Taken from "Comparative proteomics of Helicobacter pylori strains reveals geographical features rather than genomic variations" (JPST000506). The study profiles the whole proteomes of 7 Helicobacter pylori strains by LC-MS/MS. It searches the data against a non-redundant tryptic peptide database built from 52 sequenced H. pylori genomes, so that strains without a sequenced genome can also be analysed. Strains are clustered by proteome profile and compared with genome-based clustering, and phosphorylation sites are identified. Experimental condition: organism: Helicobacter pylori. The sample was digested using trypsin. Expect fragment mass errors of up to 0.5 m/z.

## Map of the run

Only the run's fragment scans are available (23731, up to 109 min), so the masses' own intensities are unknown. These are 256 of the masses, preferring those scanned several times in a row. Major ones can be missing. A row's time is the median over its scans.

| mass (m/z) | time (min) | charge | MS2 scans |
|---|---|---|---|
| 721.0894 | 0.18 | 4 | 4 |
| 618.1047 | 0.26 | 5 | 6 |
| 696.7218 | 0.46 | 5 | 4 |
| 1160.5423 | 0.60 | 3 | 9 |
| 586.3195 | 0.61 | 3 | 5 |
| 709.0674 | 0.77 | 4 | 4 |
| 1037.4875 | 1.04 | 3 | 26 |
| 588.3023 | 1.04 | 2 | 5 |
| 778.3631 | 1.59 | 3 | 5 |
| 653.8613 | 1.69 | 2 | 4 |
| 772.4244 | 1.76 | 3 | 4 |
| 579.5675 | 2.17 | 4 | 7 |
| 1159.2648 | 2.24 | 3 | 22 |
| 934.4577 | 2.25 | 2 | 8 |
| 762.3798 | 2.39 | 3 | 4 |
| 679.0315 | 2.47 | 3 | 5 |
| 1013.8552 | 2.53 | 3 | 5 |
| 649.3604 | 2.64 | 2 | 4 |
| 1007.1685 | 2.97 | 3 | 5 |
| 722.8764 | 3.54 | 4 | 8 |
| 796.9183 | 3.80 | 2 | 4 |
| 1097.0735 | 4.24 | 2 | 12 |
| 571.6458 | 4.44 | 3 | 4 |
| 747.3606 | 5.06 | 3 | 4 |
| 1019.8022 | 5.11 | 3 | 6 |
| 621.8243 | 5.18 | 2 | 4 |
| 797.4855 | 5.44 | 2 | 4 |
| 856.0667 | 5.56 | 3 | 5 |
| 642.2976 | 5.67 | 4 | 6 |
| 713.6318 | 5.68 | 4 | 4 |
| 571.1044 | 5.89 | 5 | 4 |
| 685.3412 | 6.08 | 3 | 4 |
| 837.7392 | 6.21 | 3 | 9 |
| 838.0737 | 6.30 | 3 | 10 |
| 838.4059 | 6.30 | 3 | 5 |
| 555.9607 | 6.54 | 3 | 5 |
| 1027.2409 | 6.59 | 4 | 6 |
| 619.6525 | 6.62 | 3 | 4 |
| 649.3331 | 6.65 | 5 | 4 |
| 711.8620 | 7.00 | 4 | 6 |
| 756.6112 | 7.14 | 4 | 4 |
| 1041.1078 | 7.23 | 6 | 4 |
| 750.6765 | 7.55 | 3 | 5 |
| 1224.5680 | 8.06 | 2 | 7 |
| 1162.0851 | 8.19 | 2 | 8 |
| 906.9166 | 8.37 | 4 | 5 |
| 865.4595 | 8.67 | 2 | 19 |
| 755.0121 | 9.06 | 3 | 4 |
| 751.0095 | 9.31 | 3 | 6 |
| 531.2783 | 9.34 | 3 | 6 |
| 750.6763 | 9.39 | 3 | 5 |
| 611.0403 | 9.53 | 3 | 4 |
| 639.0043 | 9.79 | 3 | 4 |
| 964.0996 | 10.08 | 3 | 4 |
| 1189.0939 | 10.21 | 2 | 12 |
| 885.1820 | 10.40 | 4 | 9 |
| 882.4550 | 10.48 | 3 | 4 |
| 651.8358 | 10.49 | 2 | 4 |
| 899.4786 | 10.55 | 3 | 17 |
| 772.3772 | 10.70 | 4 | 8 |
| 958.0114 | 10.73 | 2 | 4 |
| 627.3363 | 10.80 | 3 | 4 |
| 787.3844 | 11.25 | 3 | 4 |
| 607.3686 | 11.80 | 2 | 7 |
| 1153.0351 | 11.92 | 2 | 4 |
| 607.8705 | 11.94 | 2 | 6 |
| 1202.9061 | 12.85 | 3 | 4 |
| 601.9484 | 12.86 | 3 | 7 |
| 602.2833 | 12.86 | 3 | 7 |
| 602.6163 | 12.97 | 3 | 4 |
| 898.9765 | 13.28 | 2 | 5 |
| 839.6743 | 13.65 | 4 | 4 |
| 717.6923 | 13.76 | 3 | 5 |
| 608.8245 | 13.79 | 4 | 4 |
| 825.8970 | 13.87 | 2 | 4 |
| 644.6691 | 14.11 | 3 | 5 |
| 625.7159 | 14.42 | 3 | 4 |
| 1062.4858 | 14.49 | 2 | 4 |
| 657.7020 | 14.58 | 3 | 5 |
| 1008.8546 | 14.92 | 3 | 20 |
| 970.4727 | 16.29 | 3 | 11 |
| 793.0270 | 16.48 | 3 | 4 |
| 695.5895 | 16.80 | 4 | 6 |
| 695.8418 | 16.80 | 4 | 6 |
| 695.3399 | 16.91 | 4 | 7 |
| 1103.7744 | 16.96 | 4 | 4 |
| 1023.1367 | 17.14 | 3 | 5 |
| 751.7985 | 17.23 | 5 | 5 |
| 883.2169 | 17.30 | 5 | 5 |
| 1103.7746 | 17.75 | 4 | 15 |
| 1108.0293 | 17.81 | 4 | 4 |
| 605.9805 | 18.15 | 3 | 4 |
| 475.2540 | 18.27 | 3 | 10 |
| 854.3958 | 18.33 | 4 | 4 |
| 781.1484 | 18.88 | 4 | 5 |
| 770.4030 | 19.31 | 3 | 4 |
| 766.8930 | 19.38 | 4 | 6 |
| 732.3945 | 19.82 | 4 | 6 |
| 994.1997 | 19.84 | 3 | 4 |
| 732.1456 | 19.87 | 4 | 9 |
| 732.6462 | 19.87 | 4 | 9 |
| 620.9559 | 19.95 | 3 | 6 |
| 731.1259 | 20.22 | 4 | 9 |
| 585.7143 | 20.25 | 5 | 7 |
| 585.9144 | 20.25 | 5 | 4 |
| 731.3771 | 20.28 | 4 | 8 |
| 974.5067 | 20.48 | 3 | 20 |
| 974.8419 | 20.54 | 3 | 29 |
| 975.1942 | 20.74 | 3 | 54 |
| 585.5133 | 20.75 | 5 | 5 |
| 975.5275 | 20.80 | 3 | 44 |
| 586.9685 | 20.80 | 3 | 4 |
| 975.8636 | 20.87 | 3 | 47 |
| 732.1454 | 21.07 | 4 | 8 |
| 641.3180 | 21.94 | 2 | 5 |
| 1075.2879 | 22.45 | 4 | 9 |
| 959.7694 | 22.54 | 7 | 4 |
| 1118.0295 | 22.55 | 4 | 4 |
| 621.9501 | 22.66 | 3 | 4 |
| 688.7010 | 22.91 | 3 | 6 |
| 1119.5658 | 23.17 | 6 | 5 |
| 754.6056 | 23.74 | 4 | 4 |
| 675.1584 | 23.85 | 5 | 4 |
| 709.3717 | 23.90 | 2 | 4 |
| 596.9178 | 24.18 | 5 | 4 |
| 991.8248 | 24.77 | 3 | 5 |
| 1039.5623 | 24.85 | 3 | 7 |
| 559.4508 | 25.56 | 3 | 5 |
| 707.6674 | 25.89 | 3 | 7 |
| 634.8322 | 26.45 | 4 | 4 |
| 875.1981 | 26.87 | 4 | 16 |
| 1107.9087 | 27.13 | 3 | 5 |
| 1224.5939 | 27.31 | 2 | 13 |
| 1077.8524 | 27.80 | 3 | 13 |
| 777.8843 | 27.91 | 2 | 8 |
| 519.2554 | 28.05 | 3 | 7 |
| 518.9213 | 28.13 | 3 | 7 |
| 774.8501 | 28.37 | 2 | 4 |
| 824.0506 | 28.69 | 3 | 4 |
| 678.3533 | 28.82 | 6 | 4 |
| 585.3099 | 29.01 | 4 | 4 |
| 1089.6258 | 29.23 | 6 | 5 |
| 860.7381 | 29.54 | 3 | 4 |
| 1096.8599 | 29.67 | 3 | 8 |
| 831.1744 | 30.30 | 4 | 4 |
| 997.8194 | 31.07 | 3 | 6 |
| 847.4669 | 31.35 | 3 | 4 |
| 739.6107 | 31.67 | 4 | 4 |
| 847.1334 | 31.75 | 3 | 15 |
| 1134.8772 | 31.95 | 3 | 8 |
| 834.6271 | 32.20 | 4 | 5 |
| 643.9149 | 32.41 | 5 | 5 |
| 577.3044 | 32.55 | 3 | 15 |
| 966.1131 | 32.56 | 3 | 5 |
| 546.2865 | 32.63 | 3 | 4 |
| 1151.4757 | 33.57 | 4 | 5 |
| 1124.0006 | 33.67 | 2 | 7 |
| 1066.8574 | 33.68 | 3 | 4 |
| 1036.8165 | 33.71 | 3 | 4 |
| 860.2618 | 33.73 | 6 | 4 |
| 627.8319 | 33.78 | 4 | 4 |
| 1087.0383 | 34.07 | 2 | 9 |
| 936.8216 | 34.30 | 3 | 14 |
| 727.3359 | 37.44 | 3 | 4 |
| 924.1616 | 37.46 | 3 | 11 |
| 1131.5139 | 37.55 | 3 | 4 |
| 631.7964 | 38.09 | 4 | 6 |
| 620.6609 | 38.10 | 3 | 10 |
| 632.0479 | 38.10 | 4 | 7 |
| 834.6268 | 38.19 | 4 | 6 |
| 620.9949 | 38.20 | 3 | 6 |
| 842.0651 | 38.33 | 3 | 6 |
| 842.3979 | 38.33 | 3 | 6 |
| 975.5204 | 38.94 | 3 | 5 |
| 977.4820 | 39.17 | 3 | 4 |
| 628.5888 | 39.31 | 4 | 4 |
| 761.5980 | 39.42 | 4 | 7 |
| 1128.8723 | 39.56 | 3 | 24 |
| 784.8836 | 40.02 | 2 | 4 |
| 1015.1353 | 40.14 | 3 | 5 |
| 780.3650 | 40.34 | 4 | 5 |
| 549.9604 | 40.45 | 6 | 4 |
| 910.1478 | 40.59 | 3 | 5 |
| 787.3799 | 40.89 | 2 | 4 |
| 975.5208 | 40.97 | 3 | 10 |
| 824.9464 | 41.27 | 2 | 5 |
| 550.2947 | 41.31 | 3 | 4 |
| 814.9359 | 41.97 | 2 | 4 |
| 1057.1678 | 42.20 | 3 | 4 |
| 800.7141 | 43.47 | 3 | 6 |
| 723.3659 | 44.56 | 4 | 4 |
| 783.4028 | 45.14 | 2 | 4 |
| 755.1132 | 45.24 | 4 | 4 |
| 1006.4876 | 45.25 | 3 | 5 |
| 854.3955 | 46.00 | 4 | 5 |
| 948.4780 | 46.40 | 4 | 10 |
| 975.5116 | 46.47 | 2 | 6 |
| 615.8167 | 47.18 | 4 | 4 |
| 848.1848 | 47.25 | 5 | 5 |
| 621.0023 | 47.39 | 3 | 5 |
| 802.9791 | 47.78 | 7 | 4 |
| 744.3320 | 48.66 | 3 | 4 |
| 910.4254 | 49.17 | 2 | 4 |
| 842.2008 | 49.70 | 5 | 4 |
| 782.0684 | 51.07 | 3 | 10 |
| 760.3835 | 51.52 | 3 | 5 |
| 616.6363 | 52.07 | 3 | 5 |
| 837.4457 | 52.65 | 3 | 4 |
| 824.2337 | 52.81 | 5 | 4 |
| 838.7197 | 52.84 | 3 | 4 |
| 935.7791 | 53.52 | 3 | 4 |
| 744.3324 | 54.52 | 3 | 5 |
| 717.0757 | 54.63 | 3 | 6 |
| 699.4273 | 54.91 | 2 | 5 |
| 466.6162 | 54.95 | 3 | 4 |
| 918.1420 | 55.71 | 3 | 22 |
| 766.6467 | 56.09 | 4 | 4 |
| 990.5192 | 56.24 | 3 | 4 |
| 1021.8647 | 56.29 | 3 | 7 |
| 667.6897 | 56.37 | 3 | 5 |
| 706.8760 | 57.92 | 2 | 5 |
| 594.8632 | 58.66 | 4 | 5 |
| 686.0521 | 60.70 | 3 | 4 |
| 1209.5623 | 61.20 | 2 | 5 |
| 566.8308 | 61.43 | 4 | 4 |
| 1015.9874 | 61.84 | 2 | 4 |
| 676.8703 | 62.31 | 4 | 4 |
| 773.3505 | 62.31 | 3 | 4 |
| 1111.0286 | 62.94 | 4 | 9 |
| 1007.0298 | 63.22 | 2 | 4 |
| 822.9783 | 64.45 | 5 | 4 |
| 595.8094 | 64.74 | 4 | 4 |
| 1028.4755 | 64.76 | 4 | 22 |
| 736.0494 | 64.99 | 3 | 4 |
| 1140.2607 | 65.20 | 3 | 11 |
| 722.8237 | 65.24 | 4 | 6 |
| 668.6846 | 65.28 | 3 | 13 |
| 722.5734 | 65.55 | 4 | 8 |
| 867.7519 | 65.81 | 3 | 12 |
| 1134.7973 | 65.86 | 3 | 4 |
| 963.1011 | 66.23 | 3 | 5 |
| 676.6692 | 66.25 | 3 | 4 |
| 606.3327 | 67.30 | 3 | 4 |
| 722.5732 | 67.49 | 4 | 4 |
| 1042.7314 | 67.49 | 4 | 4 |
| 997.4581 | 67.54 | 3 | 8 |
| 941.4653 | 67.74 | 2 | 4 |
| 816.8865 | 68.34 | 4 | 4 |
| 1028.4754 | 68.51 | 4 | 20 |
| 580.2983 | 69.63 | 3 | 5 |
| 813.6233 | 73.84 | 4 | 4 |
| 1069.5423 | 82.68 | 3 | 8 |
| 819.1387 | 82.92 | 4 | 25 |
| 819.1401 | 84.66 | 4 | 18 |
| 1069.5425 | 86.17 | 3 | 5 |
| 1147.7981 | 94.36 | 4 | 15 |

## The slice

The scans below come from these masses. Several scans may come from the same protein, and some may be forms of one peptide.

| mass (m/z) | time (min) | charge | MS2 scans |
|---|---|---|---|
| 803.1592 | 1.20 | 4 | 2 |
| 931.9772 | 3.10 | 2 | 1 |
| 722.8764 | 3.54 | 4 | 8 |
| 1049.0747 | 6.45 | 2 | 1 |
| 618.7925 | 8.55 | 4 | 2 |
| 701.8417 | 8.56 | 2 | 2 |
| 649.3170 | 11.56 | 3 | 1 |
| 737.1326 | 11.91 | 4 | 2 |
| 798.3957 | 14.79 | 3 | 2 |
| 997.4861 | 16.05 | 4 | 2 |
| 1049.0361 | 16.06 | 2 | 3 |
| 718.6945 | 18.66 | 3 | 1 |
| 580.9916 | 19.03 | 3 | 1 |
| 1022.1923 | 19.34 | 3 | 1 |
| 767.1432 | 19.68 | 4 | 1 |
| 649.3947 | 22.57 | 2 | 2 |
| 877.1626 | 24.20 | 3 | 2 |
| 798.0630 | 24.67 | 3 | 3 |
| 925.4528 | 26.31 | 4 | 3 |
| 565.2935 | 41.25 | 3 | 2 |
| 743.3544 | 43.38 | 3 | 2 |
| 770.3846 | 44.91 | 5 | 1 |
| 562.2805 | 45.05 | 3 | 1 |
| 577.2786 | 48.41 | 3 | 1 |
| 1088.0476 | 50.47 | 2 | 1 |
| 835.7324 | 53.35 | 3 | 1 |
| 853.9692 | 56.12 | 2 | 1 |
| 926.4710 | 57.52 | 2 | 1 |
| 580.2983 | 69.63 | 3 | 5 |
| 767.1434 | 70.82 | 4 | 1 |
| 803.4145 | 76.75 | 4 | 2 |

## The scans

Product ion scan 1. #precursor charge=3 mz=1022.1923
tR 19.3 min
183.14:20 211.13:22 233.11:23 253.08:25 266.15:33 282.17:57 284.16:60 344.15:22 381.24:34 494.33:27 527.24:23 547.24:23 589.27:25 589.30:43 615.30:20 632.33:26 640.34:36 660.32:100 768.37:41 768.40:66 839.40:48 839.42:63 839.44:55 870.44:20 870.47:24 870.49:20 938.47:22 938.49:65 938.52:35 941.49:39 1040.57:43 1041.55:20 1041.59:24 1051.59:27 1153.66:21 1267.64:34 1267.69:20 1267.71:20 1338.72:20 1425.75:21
Assignment: APYTNLPIAVLVNGGSASASEIVAGALQDHK with an M+1 precursor
Match confidence: high
From: PDZ domain-containing protein (F7218_02155, A0A7K1NZ75)
Fragment annotation:
266.15: y2-H2O
284.16: y2
527.24: y4
547.24: b5
632.33: a6
640.34: y5
660.32: b6
768.40: y7
839.42: y8
870.47: b8
938.49: y9
941.49: b9
1040.57: b10
1041.55: b10 13C
1051.59: y10
1153.66: b11
1267.64: y12
1338.72: y13
1425.75: y14

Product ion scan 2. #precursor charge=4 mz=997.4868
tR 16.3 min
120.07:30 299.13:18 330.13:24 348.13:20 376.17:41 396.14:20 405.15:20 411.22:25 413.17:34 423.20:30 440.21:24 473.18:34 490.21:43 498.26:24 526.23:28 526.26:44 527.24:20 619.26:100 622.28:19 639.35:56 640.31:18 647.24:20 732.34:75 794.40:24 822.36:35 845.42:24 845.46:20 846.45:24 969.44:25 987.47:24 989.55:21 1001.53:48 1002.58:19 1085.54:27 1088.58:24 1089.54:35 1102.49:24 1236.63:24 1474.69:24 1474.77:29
Assignment: SPNNLIPSYVITNGYRPVADLDSYTFSGVLLENNDK with an M+1 precursor
Match confidence: low
Lower-ranked matches: SPNNLIPSYVITN[Deamidated]GYRPVADLDSYTFSGVLLENNDK [very low]
From: Membrane protein insertase YidC (yidC, A0AB36S1K2), if the peptide is right
Fragment annotation for the leading candidate:
120.07: immonium F
299.13: b3
376.17: y3
396.14: b4-NH3
413.17: b4
423.20: y7^2
473.18: y4-NH3 or y8^2
490.21: y4
498.26: a5
526.26: b5
527.24: b5 13C
619.26: y5
622.28: b6-NH3
639.35: b6
640.31: b6 13C
732.34: y6
845.42: y7
969.44: b9-NH3
1001.53: y9
1002.58: y9 13C
1085.54: b10
1088.58: y10

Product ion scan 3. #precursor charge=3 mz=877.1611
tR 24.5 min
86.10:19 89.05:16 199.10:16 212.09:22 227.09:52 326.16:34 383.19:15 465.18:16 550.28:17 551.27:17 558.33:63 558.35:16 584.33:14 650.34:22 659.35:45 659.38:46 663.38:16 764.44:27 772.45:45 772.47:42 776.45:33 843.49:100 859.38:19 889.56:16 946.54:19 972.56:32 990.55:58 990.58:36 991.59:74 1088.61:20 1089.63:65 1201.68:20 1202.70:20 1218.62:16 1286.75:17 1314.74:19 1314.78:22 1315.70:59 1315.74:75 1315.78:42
Assignment: LLPTTHLLTPNLPEVFALTGVQVR
Match confidence: very high
From: hydroxymethylpyrimidine kinase (thiD, A0A7K1P0S0)
Fragment annotation:
86.10: immonium L/I
199.10: a2
227.09: b2
558.33: y5
659.38: y6
663.38: b6
772.45: y7
776.45: b7
843.49: y8
889.56: b8
972.56: b9-H2O or y9-H2O
990.55: y9 or b9
1089.63: y10
1201.68: b11
1218.62: y11
1286.75: a12
1314.78: b12
1315.74: y12

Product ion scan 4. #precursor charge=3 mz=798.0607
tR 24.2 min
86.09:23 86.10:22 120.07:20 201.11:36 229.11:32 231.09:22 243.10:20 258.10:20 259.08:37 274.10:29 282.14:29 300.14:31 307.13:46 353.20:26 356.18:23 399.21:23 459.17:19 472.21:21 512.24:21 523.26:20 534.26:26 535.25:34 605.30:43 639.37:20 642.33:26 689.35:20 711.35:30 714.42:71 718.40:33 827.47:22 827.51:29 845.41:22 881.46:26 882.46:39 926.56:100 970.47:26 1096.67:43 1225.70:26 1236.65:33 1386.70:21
Assignment: EVAVLGGGDTAVEEAIYLANIC[Carbamidomethyl]K
Match confidence: high
From: Thioredoxin reductase (trxB, A0A0L0Q178)
Fragment annotation:
86.09: immonium L/I
201.11: a2
229.11: b2
282.14: b3-H2O
300.14: b3
307.13: y2
399.21: b4
512.24: b5
534.26: y4
535.25: b12^2
605.30: y5
718.40: y6
881.46: y7
970.47: b11

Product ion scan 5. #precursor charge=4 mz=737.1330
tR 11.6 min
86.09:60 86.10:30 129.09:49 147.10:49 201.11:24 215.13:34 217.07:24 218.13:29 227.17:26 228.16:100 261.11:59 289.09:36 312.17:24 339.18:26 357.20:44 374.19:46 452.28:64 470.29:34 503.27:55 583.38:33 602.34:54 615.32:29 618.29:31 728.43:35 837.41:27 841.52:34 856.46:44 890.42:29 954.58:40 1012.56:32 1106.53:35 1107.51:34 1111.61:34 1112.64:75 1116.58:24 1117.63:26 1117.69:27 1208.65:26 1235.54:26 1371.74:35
Assignment: [Carbamidomethyl]-VVTLIGKDEVPYLILETDC[Carbamidomethyl]QVGDIAK
Match confidence: moderate
From: Uncharacterized protein (AA973_05265, A0A1A9H9A7), if the peptide is right
Fragment annotation:
86.09: immonium L/I
129.09: a1 or y1-H2O
147.10: y1
201.11: y2-NH3
218.13: y2
228.16: a2
339.18: b3-H2O
357.20: b3
452.28: b4-H2O
470.29: b4
503.27: y5
583.38: b5
602.34: y6
618.29: y11^2
856.46: b15^2
890.42: y8
1012.56: b9
1106.53: y10
1111.61: b10
1208.65: b11
1235.54: y11
1371.74: b12

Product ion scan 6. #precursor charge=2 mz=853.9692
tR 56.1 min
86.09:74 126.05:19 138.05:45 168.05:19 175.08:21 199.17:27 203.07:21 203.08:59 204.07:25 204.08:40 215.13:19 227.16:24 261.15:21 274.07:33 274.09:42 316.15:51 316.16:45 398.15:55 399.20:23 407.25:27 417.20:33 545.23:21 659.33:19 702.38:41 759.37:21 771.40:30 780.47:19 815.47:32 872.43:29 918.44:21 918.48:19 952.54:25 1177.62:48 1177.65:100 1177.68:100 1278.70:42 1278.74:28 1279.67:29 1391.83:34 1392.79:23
Assignment: SVQNTPKDLPPIQ[Deamidated]LR
Match confidence: high
From: Sporulation protein (B0X56_07045, A0ABD6QVT4)
Fragment annotation:
86.09: immonium L/I
175.08: y1
417.20: y3
952.54: y8
1177.65: y10
1278.70: y11
1392.79: y12

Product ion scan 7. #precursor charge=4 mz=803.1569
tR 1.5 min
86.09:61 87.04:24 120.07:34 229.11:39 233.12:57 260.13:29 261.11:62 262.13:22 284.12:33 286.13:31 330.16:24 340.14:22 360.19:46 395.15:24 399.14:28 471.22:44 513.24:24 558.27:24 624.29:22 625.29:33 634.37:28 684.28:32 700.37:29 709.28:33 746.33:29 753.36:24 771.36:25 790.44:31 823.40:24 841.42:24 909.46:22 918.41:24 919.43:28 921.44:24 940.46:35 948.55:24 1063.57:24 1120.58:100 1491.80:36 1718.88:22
Assignment: [Carbamidomethyl]-NNDKIEFLTPYVVEEIKGDASGVSSLSIK
Match confidence: very low
From: Thioredoxin reductase (trxB, A0A0L0Q178), if the peptide is right
Fragment annotation:
86.09: immonium L/I
120.07: immonium F
260.13: y2
286.13: b2
330.16: y3-NH3
624.29: b5-H2O
625.29: b5-NH3 or y13^2
634.37: y6
746.33: b12^2 or y15^2
753.36: b6-H2O
771.36: b6
790.44: y8
909.46: y18^2
918.41: b7
948.55: y10
1063.57: y11
1120.58: y12
1491.80: b12
1718.88: y17

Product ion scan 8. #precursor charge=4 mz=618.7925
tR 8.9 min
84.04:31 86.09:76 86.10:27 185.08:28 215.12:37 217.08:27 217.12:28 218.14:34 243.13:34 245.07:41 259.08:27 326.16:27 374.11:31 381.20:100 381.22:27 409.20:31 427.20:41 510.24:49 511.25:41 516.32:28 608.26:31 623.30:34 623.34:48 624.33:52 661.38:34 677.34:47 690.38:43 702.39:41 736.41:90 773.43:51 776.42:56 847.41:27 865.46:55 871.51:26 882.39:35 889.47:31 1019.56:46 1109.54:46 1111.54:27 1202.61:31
Assignment: DPLTIHVLENC[Carbamidomethyl]ADEELLEYAK
Match confidence: very high
From: a variant or close relative of Bifunctional DNA-directed RNA polymerase subunit beta-beta' (rpoBC, O25806)
Fragment annotation:
86.09: immonium L/I
185.08: a2
218.14: y2
326.16: b3
381.20: y3
409.20: b4-H2O
427.20: b4
510.24: y4
623.34: y5
677.34: b6
736.41: y6
776.42: b7
847.41: y7-H2O
865.46: y7
871.51: b8-H2O
889.47: b8
1109.54: y9

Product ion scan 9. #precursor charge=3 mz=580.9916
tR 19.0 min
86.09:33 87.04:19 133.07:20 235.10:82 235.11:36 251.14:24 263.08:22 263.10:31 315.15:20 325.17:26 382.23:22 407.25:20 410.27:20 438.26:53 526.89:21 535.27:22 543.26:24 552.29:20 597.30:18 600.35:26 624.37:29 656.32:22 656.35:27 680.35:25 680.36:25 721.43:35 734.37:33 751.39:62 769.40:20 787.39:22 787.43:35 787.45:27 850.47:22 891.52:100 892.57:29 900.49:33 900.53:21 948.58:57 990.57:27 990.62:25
Assignment: PGGLLNQAVGLSNLFIK
Match confidence: very high
From: PDZ domain-containing protein (F7218_02155, A0A7K1NZ75)
Fragment annotation:
86.09: immonium L/I
325.17: b4
407.25: y3
410.27: a5
438.26: b5
535.27: b6-NH3
552.29: b6
680.35: b7
721.43: y6
751.39: b8
850.47: b9
891.52: y8
892.57: y8 13C
990.57: y9

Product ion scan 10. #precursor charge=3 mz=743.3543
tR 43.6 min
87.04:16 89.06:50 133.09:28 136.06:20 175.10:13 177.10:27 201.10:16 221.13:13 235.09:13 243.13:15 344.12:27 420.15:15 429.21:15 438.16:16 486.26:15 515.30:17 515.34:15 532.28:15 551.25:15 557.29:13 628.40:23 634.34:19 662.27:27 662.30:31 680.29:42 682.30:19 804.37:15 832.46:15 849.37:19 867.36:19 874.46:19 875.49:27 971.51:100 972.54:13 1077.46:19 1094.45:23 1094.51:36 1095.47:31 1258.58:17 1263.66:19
Assignment: [Carbamidomethyl]-ENHLEWVEYPMDILLNR
Match confidence: very low
Lower-ranked matches: [Carbamidomethyl]-ENHLEWVEYPMDILINR [very low]; ENH[Carbamidomethyl]LEWVEYPMDILLNR [very low]
From: Bifunctional DNA-directed RNA polymerase subunit beta-beta' (rpoBC, O25806), if the peptide is right
Fragment annotation for the leading candidate:
136.06: immonium Y
175.10: y1
420.15: b3-H2O
438.16: b3
486.26: y8^2
515.30: y4
551.25: b4
628.40: y5
662.30: b5-H2O
680.29: b5
682.30: y11^2
849.37: b6-NH3
874.46: y7
971.51: y8
972.54: y8 13C
1077.46: b8-NH3
1094.51: b8
1095.47: b8 13C
1263.66: y10

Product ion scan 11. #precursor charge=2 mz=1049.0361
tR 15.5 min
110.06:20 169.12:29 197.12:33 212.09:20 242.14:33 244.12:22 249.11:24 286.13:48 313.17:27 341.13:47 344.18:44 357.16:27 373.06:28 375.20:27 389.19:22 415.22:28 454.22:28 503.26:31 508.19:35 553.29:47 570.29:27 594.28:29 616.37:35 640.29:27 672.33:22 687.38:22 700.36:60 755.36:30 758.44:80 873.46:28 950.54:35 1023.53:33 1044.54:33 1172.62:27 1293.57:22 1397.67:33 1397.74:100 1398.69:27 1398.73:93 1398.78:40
Assignment: ALGDPVFPQDALDAALQIDK
Match confidence: very high
From: Uncharacterized protein (HG562_03020, A0AAE7P7T9)
Fragment annotation:
242.14: b3
244.12: y2-H2O
357.16: b4
375.20: y3
454.22: b5
503.26: y4
553.29: b6
616.37: y5
672.33: a7
687.38: y6
700.36: b7
758.44: y7
873.46: y8
1172.62: y11
1397.74: y13
1398.69: y13 13C

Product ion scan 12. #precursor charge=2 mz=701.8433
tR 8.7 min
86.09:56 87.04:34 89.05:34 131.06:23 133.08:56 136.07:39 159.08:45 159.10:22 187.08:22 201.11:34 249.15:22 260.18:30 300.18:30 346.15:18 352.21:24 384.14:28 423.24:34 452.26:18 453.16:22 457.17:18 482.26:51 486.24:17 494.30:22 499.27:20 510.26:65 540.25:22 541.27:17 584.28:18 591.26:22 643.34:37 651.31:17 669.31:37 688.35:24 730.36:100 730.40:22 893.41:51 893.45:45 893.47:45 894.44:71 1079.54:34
Assignment: [Gln->pyro-Glu]-QVLWYSYGYLK
Match confidence: very high
From: Agmatine deiminase (F7218_03445, A0A7K1NZR9)
Fragment annotation:
86.09: immonium L/I
136.07: immonium Y
159.08: immonium W
260.18: y2
423.24: y3
482.26: a4
510.26: b4
540.25: y8^2
643.34: y5
730.36: y6
893.41: y7
1079.54: y8

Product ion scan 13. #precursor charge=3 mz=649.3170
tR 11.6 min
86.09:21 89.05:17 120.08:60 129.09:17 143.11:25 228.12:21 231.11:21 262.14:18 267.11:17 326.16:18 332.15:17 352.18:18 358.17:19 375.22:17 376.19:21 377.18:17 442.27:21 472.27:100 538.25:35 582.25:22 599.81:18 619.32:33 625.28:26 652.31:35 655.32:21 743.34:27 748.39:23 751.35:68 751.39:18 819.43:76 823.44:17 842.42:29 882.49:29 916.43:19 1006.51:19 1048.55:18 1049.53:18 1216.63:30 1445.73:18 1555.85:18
Assignment: [Carbamidomethyl]-LGFYNVFTQAEFPLDK
Match confidence: moderate
From: Uncharacterized protein (EGV97_07840, A0A1V3BLI8), if the peptide is right
Fragment annotation:
86.09: immonium L/I
120.08: immonium F
129.09: y1-H2O
143.11: a1
228.12: b2
262.14: y2
358.17: y3-NH3 or b3-NH3
375.22: y3 or b3
376.19: b6^2
472.27: y4
538.25: b4
599.81: b10^2
619.32: y5
652.31: b5
655.32: b11-H2O^2
748.39: y6
751.35: b6
819.43: y7
1048.55: y9

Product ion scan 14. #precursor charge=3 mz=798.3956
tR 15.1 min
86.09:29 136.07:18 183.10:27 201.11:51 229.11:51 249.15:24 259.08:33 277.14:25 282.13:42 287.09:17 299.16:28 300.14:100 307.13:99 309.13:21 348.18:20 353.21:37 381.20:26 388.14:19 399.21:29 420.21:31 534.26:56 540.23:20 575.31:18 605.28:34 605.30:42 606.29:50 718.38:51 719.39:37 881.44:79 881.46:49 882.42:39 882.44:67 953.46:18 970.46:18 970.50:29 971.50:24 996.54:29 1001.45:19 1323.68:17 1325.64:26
Assignment: EVAVLGGGDTAVEEAIYLANIC[Carbamidomethyl]K with an M+1 precursor
Match confidence: high
From: Thioredoxin reductase (trxB, A0A0L0Q178)
Fragment annotation:
86.09: immonium L/I
136.07: immonium Y
201.11: a2
229.11: b2
282.13: b3-H2O
300.14: b3
307.13: y2
381.20: b4-H2O
399.21: b4
420.21: y3
534.26: y4
605.30: y5
718.38: y6
881.44: y7
970.50: b11
1323.68: y11

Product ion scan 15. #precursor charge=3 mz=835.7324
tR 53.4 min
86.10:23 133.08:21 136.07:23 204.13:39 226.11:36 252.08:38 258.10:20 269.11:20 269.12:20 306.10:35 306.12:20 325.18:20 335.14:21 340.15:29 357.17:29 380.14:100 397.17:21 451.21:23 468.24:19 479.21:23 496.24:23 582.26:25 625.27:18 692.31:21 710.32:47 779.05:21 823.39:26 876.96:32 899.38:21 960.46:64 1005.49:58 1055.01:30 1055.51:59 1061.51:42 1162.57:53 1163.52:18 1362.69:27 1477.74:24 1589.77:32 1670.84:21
Assignment: [Carbamidomethyl]-NPQVEQYLNSLTTHLC[Carbamidomethyl]QAFGK
Match confidence: very low
From: a variant or close relative of NAD(P)H-dependent oxidoreductase (F7218_07480, A0A5M8VN75), if the peptide is right
Fragment annotation:
86.10: immonium L/I
136.07: immonium Y
204.13: y2
252.08: b2-NH3
269.11: b2
380.14: b3-NH3
397.17: b3
468.24: a4
479.21: b4-NH3
496.24: b4
582.26: y10^2
625.27: b5
692.31: y6-H2O
710.32: y6
779.05: y20^3
823.39: y7
876.96: y15^2
899.38: b7-NH3
960.46: y8
1005.49: y17^2
1055.51: y18^2
1061.51: y9
1162.57: y10
1163.52: y10 13C
1362.69: y12
1589.77: y14

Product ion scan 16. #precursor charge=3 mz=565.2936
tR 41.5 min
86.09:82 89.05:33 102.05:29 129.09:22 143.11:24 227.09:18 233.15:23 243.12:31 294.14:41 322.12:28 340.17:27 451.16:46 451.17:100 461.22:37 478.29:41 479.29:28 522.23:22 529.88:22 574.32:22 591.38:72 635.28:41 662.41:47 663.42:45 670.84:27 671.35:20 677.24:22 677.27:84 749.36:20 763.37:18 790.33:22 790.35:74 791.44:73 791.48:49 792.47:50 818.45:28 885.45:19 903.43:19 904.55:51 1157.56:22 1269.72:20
Assignment: [Carbamidomethyl]-TYEPEILEALFIAK
Match confidence: moderate
From: Pyridoxine 5'-phosphate synthase (pdxJ, Q9ZJ29), if the peptide is right
Fragment annotation:
86.09: immonium L/I
129.09: y1-H2O
294.14: a2
322.12: b2
451.17: b3
461.22: y4-NH3
478.29: y4
574.32: y5-NH3 or y10^2
591.38: y5
662.41: y6
677.27: b5
790.35: b6
885.45: b7-H2O
903.43: b7
904.55: y8

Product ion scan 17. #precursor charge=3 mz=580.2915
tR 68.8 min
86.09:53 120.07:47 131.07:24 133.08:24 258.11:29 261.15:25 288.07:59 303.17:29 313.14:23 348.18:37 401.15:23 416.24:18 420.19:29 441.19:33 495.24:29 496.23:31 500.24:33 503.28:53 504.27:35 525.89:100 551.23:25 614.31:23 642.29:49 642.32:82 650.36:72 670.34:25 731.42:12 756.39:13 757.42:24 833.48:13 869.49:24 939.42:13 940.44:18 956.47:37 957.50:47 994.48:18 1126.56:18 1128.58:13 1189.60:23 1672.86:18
Assignment: DGN[Deamidated]LVIGLSNIFFSNK
Match confidence: high
From: a variant or close relative of Protein disulfide-isomerase (C2842_01205, A0AAC8N0G0)
Fragment annotation:
86.09: immonium L/I
120.07: immonium F
131.07: y2^2
261.15: y2
288.07: b3
348.18: y3
401.15: b4
495.24: y4
500.24: b5
614.31: b12-H2O^2 or b12-NH3^2
642.32: y5
670.34: b7
869.49: y7
939.42: y8-NH3
956.47: y8
1126.56: y10

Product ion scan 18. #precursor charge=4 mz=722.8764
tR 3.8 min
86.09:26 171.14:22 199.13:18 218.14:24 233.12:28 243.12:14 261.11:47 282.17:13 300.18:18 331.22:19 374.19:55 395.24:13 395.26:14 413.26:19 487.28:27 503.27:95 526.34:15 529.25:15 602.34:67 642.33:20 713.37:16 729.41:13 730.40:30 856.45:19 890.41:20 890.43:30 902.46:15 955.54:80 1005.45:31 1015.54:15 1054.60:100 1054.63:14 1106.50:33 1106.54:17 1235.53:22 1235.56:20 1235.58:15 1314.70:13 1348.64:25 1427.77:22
Assignment: VVTLIGKDEVPYLILETDC[Carbamidomethyl]QVGDIAK
Match confidence: very high
From: Uncharacterized protein (AA973_05265, A0A1A9H9A7)
Fragment annotation:
86.09: immonium L/I
171.14: a2
199.13: b2
218.14: y2
282.17: b3-H2O
300.18: b3
331.22: y3
395.26: b4-H2O
413.26: b4
503.27: y5
526.34: b5
602.34: y6
713.37: y7-NH3
730.40: y7
890.43: y8
955.54: b9
1005.45: y9
1054.60: b10
1106.50: y10
1235.53: y11
1314.70: b12
1348.64: y12
1427.77: b13

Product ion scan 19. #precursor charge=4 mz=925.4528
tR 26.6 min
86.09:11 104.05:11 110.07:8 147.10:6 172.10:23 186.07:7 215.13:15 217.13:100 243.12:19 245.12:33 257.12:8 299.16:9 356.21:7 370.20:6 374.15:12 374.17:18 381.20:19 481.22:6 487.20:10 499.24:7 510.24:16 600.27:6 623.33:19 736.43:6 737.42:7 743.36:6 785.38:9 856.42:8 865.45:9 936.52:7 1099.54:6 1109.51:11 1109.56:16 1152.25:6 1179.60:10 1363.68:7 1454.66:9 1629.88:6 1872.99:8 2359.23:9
Compared with scan 8, the neutral mass is about 1226.64 Da heavier. The peaks in common include that scan's y3, y4, y5, y6, y7 and y9.
Assignment: MLEIANAINEKDPLTIHVLENC[Carbamidomethyl]ADEELLEYAK
Match confidence: very high
From: a variant or close relative of Bifunctional DNA-directed RNA polymerase subunit beta-beta' (rpoBC, O25806)
Fragment annotation:
86.09: immonium L/I
104.05: immonium M
110.07: immonium H
147.10: y1
217.13: a2
245.12: b2
356.21: b3-H2O
374.17: b3
381.20: y3
487.20: b4
510.24: y4
623.33: y5
736.43: y6
743.36: b7
856.42: b8
865.45: y7
1099.54: b10
1109.56: y9
1152.25: y30^3
1454.66: y12
2359.23: b21

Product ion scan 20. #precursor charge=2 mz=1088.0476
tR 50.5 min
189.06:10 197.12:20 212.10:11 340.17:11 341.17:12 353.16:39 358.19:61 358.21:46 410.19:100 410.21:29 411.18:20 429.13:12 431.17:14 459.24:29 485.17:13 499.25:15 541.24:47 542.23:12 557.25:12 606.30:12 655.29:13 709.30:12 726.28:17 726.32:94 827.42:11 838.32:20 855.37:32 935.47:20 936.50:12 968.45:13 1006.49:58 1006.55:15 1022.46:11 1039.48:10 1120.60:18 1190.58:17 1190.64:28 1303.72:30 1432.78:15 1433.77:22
Assignment: QIQGMNAELAIASLEFTPNK
Match confidence: high
From: Large ribosomal subunit protein uL22 (rplV, P56047)
Fragment annotation:
340.17: y3-H2O
341.17: y3-NH3
353.16: b3-NH3
358.19: y3
410.19: b4-NH3
459.24: y4
541.24: b5-NH3
542.23: b5-NH3 13C
606.30: y5
655.29: b6-NH3
726.32: b7-NH3
855.37: b8-NH3
935.47: y8
936.50: y8 13C
968.45: b9-NH3
1006.49: y9
1039.48: b10-NH3
1190.64: y11
1303.72: y12
1432.78: y13

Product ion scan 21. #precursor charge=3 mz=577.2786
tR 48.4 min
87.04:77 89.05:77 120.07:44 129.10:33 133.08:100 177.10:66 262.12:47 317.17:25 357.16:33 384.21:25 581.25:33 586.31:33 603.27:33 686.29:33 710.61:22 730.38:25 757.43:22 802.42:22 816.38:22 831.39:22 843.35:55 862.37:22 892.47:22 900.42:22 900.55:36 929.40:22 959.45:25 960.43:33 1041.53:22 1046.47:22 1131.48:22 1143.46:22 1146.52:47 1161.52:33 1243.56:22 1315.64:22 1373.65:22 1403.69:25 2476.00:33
Assignment: no peptide assigned

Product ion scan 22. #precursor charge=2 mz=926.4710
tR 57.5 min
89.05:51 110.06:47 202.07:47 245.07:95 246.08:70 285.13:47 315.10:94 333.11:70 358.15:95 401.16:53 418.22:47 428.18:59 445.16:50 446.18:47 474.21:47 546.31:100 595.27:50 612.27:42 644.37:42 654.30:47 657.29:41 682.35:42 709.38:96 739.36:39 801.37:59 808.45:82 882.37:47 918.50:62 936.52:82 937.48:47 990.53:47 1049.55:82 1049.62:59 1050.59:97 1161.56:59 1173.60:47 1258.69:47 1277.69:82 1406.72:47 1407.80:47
Assignment: MNSIEDIIQVYNSVVK
Match confidence: very high
From: Restriction endonuclease (BIZ48_00965, A0A1Q9JBA2)
Fragment annotation:
315.10: b3-H2O
333.11: b3
418.22: a4
428.18: b4-H2O
546.31: y5
709.38: y6
808.45: y7
936.52: y8
937.48: y8 13C
1049.55: y9
1277.69: y11
1406.72: y12
1407.80: y12 13C

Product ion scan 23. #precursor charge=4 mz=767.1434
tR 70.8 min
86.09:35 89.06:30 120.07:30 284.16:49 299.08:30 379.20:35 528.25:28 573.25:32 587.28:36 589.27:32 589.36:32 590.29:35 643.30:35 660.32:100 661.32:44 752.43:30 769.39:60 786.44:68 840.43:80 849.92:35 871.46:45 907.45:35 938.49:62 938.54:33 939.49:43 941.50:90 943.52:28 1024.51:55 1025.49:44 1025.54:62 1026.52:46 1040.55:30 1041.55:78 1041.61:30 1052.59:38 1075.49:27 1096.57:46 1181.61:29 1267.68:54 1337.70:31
Assignment: APYTDLPIAVLVNGGSASASEIVAGALQ[Deamidated]DHK
Match confidence: high
From: PDZ domain-containing protein (F7218_02155, A0A7K1NZ75) (or a close relative)
Fragment annotation:
86.09: immonium L/I
284.16: y2
528.25: y4
643.30: b6-H2O
752.43: y7-NH3
769.39: y7
840.43: y8
849.92: y18^2
871.46: b8
939.49: y9
1041.55: b10
1052.59: y10
1181.61: y11

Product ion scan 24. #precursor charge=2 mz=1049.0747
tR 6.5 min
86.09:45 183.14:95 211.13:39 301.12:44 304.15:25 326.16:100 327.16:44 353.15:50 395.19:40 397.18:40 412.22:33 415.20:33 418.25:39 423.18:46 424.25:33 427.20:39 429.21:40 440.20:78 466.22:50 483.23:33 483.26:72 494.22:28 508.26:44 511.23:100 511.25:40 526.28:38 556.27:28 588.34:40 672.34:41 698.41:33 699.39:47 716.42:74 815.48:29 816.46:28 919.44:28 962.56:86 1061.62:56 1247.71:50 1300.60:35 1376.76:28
Assignment: PLDNAPLESVVFVQGLGTLK
Match confidence: very high
From: Glycine--tRNA ligase beta subunit (glyS, P56454)
Fragment annotation:
86.09: immonium L/I
183.14: a2
211.13: b2
326.16: b3
412.22: a4
418.25: y4
423.18: b4-NH3
440.20: b4
483.26: a5
494.22: b5-NH3
511.23: b5
588.34: y6
716.42: y7
815.48: y8
919.44: b9-H2O
962.56: y9
1061.62: y10
1247.71: y12
1376.76: y13

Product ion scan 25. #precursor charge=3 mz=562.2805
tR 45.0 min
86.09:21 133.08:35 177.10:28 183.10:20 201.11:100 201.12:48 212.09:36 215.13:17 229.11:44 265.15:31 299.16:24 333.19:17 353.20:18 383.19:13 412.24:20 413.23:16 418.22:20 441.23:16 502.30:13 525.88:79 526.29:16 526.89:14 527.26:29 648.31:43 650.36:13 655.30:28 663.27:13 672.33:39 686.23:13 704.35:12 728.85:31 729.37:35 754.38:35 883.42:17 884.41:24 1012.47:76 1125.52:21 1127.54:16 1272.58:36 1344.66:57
Assignment: unidentified

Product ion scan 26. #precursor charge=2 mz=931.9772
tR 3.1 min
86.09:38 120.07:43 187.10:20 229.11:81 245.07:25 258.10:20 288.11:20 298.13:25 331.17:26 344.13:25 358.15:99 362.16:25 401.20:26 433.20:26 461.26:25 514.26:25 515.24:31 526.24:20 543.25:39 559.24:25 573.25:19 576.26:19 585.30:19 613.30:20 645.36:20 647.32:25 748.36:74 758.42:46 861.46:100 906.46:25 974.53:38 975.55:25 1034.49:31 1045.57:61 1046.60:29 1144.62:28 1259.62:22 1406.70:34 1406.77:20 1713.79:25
Assignment: IDEVFDVAIITGELNSK
Match confidence: very high
From: UDP-N-acetylmuramoyl-tripeptide--D-alanyl-D-alanine ligase (HGK51_03615, A0ABD7CD65)
Fragment annotation:
120.07: immonium F
229.11: b2
331.17: y3-NH3
358.15: b3
461.26: y4
514.26: y10-H2O^2
573.25: y5-NH3
576.26: a5
647.32: y6
748.36: y7
861.46: y8
974.53: y9
975.55: y9 13C
1045.57: y10
1046.60: y10 13C
1144.62: y11
1259.62: y12
1406.70: y13

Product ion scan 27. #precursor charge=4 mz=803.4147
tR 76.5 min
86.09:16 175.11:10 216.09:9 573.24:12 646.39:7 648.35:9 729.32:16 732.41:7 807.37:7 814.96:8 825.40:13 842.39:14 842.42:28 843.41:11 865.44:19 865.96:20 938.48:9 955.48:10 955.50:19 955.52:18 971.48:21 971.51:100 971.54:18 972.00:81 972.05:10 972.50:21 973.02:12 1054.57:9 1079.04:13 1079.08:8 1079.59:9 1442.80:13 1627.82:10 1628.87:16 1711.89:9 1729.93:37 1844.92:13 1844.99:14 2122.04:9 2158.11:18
Assignment: unassigned

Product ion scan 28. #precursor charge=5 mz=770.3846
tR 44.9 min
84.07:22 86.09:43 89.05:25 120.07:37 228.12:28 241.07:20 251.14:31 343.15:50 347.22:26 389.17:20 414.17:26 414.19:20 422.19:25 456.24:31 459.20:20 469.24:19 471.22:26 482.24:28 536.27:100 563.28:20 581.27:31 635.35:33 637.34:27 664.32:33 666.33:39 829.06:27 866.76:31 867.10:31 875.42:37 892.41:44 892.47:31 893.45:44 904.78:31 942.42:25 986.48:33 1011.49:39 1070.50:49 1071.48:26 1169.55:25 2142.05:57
Assignment: IHDLGVQEFVIINDLALGHDASIIH[Carbamidomethyl]SFSADSESLK
Match confidence: very low
Lower-ranked matches: IHDLGVQEFVIINDLALGH[Carbamidomethyl]DASIIHSFSADSESLK [very low]; IHDLGVQEFVIINDLALGHDASIIHSFSAD[Carbamidomethyl]SESLK [very low]
The doubt is over which residue is modified.
From: a variant or close relative of Bifunctional DNA-directed RNA polymerase subunit beta-beta' (rpoBC, O25806), if the peptide is right
Fragment annotation for the leading candidate:
86.09: immonium L/I
120.07: immonium F
251.14: b2
347.22: y3
459.20: y4-NH3
536.27: b5
563.28: y5
635.35: b6
829.06: y23^3
866.76: y24^3
875.42: b8-NH3
892.41: b8
942.42: y17-NH3^2 or y17-H2O^2
986.48: y27^3
1011.49: a9
1070.50: y10
2142.05: y20

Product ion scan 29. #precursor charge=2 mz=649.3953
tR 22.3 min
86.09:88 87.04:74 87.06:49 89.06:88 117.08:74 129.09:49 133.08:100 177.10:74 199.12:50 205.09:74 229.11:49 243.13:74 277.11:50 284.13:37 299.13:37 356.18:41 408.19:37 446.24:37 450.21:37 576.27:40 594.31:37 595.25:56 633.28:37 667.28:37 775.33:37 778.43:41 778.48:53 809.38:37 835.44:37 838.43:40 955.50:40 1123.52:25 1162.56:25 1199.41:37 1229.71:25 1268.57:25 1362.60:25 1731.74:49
Assignment: unassigned

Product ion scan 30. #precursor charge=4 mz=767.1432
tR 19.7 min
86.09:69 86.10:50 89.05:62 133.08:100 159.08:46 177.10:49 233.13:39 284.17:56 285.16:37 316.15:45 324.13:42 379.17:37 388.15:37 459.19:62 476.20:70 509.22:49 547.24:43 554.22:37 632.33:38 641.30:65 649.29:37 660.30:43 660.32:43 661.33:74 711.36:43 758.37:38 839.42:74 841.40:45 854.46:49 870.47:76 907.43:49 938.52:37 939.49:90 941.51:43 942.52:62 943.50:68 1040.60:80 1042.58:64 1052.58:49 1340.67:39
Assignment: APYTDLPIAVLVN[Deamidated]GGSASASEIVAGALQDHK
Match confidence: low
Lower-ranked matches: APYTDLPIAVLVNGGSASASEIVAGALQDHK with an M+1 precursor [very low]
From: PDZ domain-containing protein (F7218_02155, A0A7K1NZ75) (or a close relative), if the peptide is right
Fragment annotation for the leading candidate:
86.09: immonium L/I
284.17: y2
661.33: b6
711.36: y6
758.37: b7
839.42: y8
907.43: y19^2
938.52: y9
942.52: b9
943.50: b20^2

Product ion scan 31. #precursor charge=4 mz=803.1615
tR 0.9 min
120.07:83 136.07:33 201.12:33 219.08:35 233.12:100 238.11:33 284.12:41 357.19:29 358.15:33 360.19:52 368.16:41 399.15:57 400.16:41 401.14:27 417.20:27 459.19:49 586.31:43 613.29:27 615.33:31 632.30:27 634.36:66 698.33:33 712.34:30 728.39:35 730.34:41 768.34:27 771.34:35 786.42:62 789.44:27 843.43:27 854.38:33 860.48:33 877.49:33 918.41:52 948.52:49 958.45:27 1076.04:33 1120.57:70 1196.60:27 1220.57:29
Assignment: [Carbamidomethyl]-NNDKIEFLTPYVVEEIKGDASGVSSLSIK
Match confidence: very low
Lower-ranked matches: NND[Carbamidomethyl]KIEFLTPYVVEEIKGDASGVSSLSIK [very low]
The doubt is over which residue is modified.
From: Thioredoxin reductase (trxB, A0A0L0Q178), if the peptide is right
Fragment annotation for the leading candidate:
120.07: immonium F
136.07: immonium Y
615.33: b10^2
634.36: y6
771.34: b6
877.49: y9
918.41: b7
948.52: y10
1120.57: y12
1220.57: y23^2

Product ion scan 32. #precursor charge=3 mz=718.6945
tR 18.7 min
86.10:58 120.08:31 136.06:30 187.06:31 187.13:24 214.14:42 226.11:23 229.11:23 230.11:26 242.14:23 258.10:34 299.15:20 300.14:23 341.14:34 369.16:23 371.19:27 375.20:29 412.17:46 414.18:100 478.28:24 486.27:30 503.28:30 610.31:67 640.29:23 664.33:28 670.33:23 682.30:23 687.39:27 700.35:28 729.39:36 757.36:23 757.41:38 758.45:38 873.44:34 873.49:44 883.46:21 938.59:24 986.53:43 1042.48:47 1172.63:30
Compared with scan 11, the neutral mass is about 57.00 Da heavier. The peaks in common include that scan's y3, y4, y6, y7, y8 and y11. Shifted by that mass: scan 11's b3 to 299.15, b4 to 414.18, b6 to 610.31, b7 to 757.41.
Assignment: [Carbamidomethyl]-ALGDPVFPQDALDAALQIDK
Match confidence: moderate
From: Uncharacterized protein (HG562_03020, A0AAE7P7T9), if the peptide is right
Fragment annotation:
86.10: immonium L/I
120.08: immonium F
214.14: a2
242.14: b2
299.15: b3
375.20: y3
414.18: b4
486.27: y4-NH3
503.28: y4
610.31: b6
670.33: y6-NH3
687.39: y6
729.39: a7
757.41: b7
758.45: y7
873.49: y8
986.53: y9
1172.63: y11

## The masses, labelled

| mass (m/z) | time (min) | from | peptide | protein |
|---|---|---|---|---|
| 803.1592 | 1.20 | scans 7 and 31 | [Carbamidomethyl]-NNDKIEFLTPYVVEEIKGDASGVSSLSIK (only a guess) | trxB, if the peptide is right |
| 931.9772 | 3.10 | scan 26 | IDEVFDVAIITGELNSK | UDP-N-acetylmuramoyl-tripeptide--D-alanyl-D-alanine ligase (A0ABD7CD65) |
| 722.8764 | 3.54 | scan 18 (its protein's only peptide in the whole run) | VVTLIGKDEVPYLILETDC[Carbamidomethyl]QVGDIAK | Uncharacterized protein (A0A1A9H9A7) (rests on one peptide) |
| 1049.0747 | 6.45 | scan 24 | PLDNAPLESVVFVQGLGTLK | glyS |
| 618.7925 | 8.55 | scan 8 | DPLTIHVLENC[Carbamidomethyl]ADEELLEYAK | a variant or close relative of rpoBC |
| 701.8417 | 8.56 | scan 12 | [Gln->pyro-Glu]-QVLWYSYGYLK | Agmatine deiminase (A0A7K1NZR9) |
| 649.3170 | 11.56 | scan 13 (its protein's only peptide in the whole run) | [Carbamidomethyl]-LGFYNVFTQAEFPLDK (uncertain) | Uncharacterized protein (A0A1V3BLI8), if the peptide is right (rests on one peptide) |
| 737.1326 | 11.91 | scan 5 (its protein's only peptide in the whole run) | [Carbamidomethyl]-VVTLIGKDEVPYLILETDC[Carbamidomethyl]QVGDIAK (uncertain) | Uncharacterized protein (A0A1A9H9A7), if the peptide is right (rests on one peptide) |
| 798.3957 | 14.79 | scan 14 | EVAVLGGGDTAVEEAIYLANIC[Carbamidomethyl]K with an M+1 precursor | trxB |
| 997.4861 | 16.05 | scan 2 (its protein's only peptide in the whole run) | SPNNLIPSYVITNGYRPVADLDSYTFSGVLLENNDK with an M+1 precursor (only a guess) | yidC, if the peptide is right (rests on one peptide) |
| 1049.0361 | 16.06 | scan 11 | ALGDPVFPQDALDAALQIDK | Uncharacterized protein (A0AAE7P7T9) |
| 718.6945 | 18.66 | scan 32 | [Carbamidomethyl]-ALGDPVFPQDALDAALQIDK (uncertain) | Uncharacterized protein (A0AAE7P7T9), if the peptide is right |
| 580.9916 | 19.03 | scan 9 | PGGLLNQAVGLSNLFIK | PDZ domain-containing protein (A0A7K1NZ75) |
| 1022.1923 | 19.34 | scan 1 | APYTNLPIAVLVNGGSASASEIVAGALQDHK with an M+1 precursor | PDZ domain-containing protein (A0A7K1NZ75) |
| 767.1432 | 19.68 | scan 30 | APYTDLPIAVLVN[Deamidated]GGSASASEIVAGALQDHK (only a guess) | PDZ domain-containing protein (A0A7K1NZ75) (or a close relative), if the peptide is right |
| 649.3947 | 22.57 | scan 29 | unlabelled | - |
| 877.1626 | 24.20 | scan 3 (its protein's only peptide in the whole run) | LLPTTHLLTPNLPEVFALTGVQVR | thiD (rests on one peptide) |
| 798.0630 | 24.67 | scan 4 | EVAVLGGGDTAVEEAIYLANIC[Carbamidomethyl]K | trxB |
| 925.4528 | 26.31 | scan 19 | MLEIANAINEKDPLTIHVLENC[Carbamidomethyl]ADEELLEYAK | a variant or close relative of rpoBC |
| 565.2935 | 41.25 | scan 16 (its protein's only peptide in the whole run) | [Carbamidomethyl]-TYEPEILEALFIAK (uncertain) | pdxJ, if the peptide is right (rests on one peptide) |
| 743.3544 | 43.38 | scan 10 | [Carbamidomethyl]-ENHLEWVEYPMDILLNR (only a guess) | rpoBC, if the peptide is right |
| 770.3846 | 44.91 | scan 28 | IHDLGVQEFVIINDLALGHDASIIH[Carbamidomethyl]SFSADSESLK (only a guess) | a variant or close relative of rpoBC, if the peptide is right |
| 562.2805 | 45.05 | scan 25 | unlabelled | - |
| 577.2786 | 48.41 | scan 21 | unlabelled | - |
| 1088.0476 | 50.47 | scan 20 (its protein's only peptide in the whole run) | QIQGMNAELAIASLEFTPNK | rplV (rests on one peptide) |
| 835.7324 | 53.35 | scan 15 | [Carbamidomethyl]-NPQVEQYLNSLTTHLC[Carbamidomethyl]QAFGK (only a guess) | a variant or close relative of NAD(P)H-dependent oxidoreductase (A0A5M8VN75), if the peptide is right |
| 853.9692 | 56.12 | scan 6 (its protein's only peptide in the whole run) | SVQNTPKDLPPIQ[Deamidated]LR | Sporulation protein (A0ABD6QVT4) (rests on one peptide) |
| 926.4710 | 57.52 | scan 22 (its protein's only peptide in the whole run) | MNSIEDIIQVYNSVVK | Restriction endonuclease (A0A1Q9JBA2) (rests on one peptide) |
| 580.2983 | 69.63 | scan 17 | DGN[Deamidated]LVIGLSNIFFSNK | a variant or close relative of Protein disulfide-isomerase (A0AAC8N0G0) |
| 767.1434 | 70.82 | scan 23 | APYTDLPIAVLVNGGSASASEIVAGALQ[Deamidated]DHK | PDZ domain-containing protein (A0A7K1NZ75) (or a close relative) |
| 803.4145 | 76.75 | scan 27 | unlabelled | - |

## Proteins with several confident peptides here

- Scans 1, 9 and 23: 3 peptides of PDZ domain-containing protein (F7218_02155, A0A7K1NZ75). These scans cover residues 248-264 and 288-318 of its 459 residues. 1 of the peptides could also come from a close relative. Scan 30 may belong here too.
- Scans 8 and 19: 2 peptides of Bifunctional DNA-directed RNA polymerase subunit beta-beta' (rpoBC, O25806) or of its close relatives. Scans 10 and 28 may belong here too.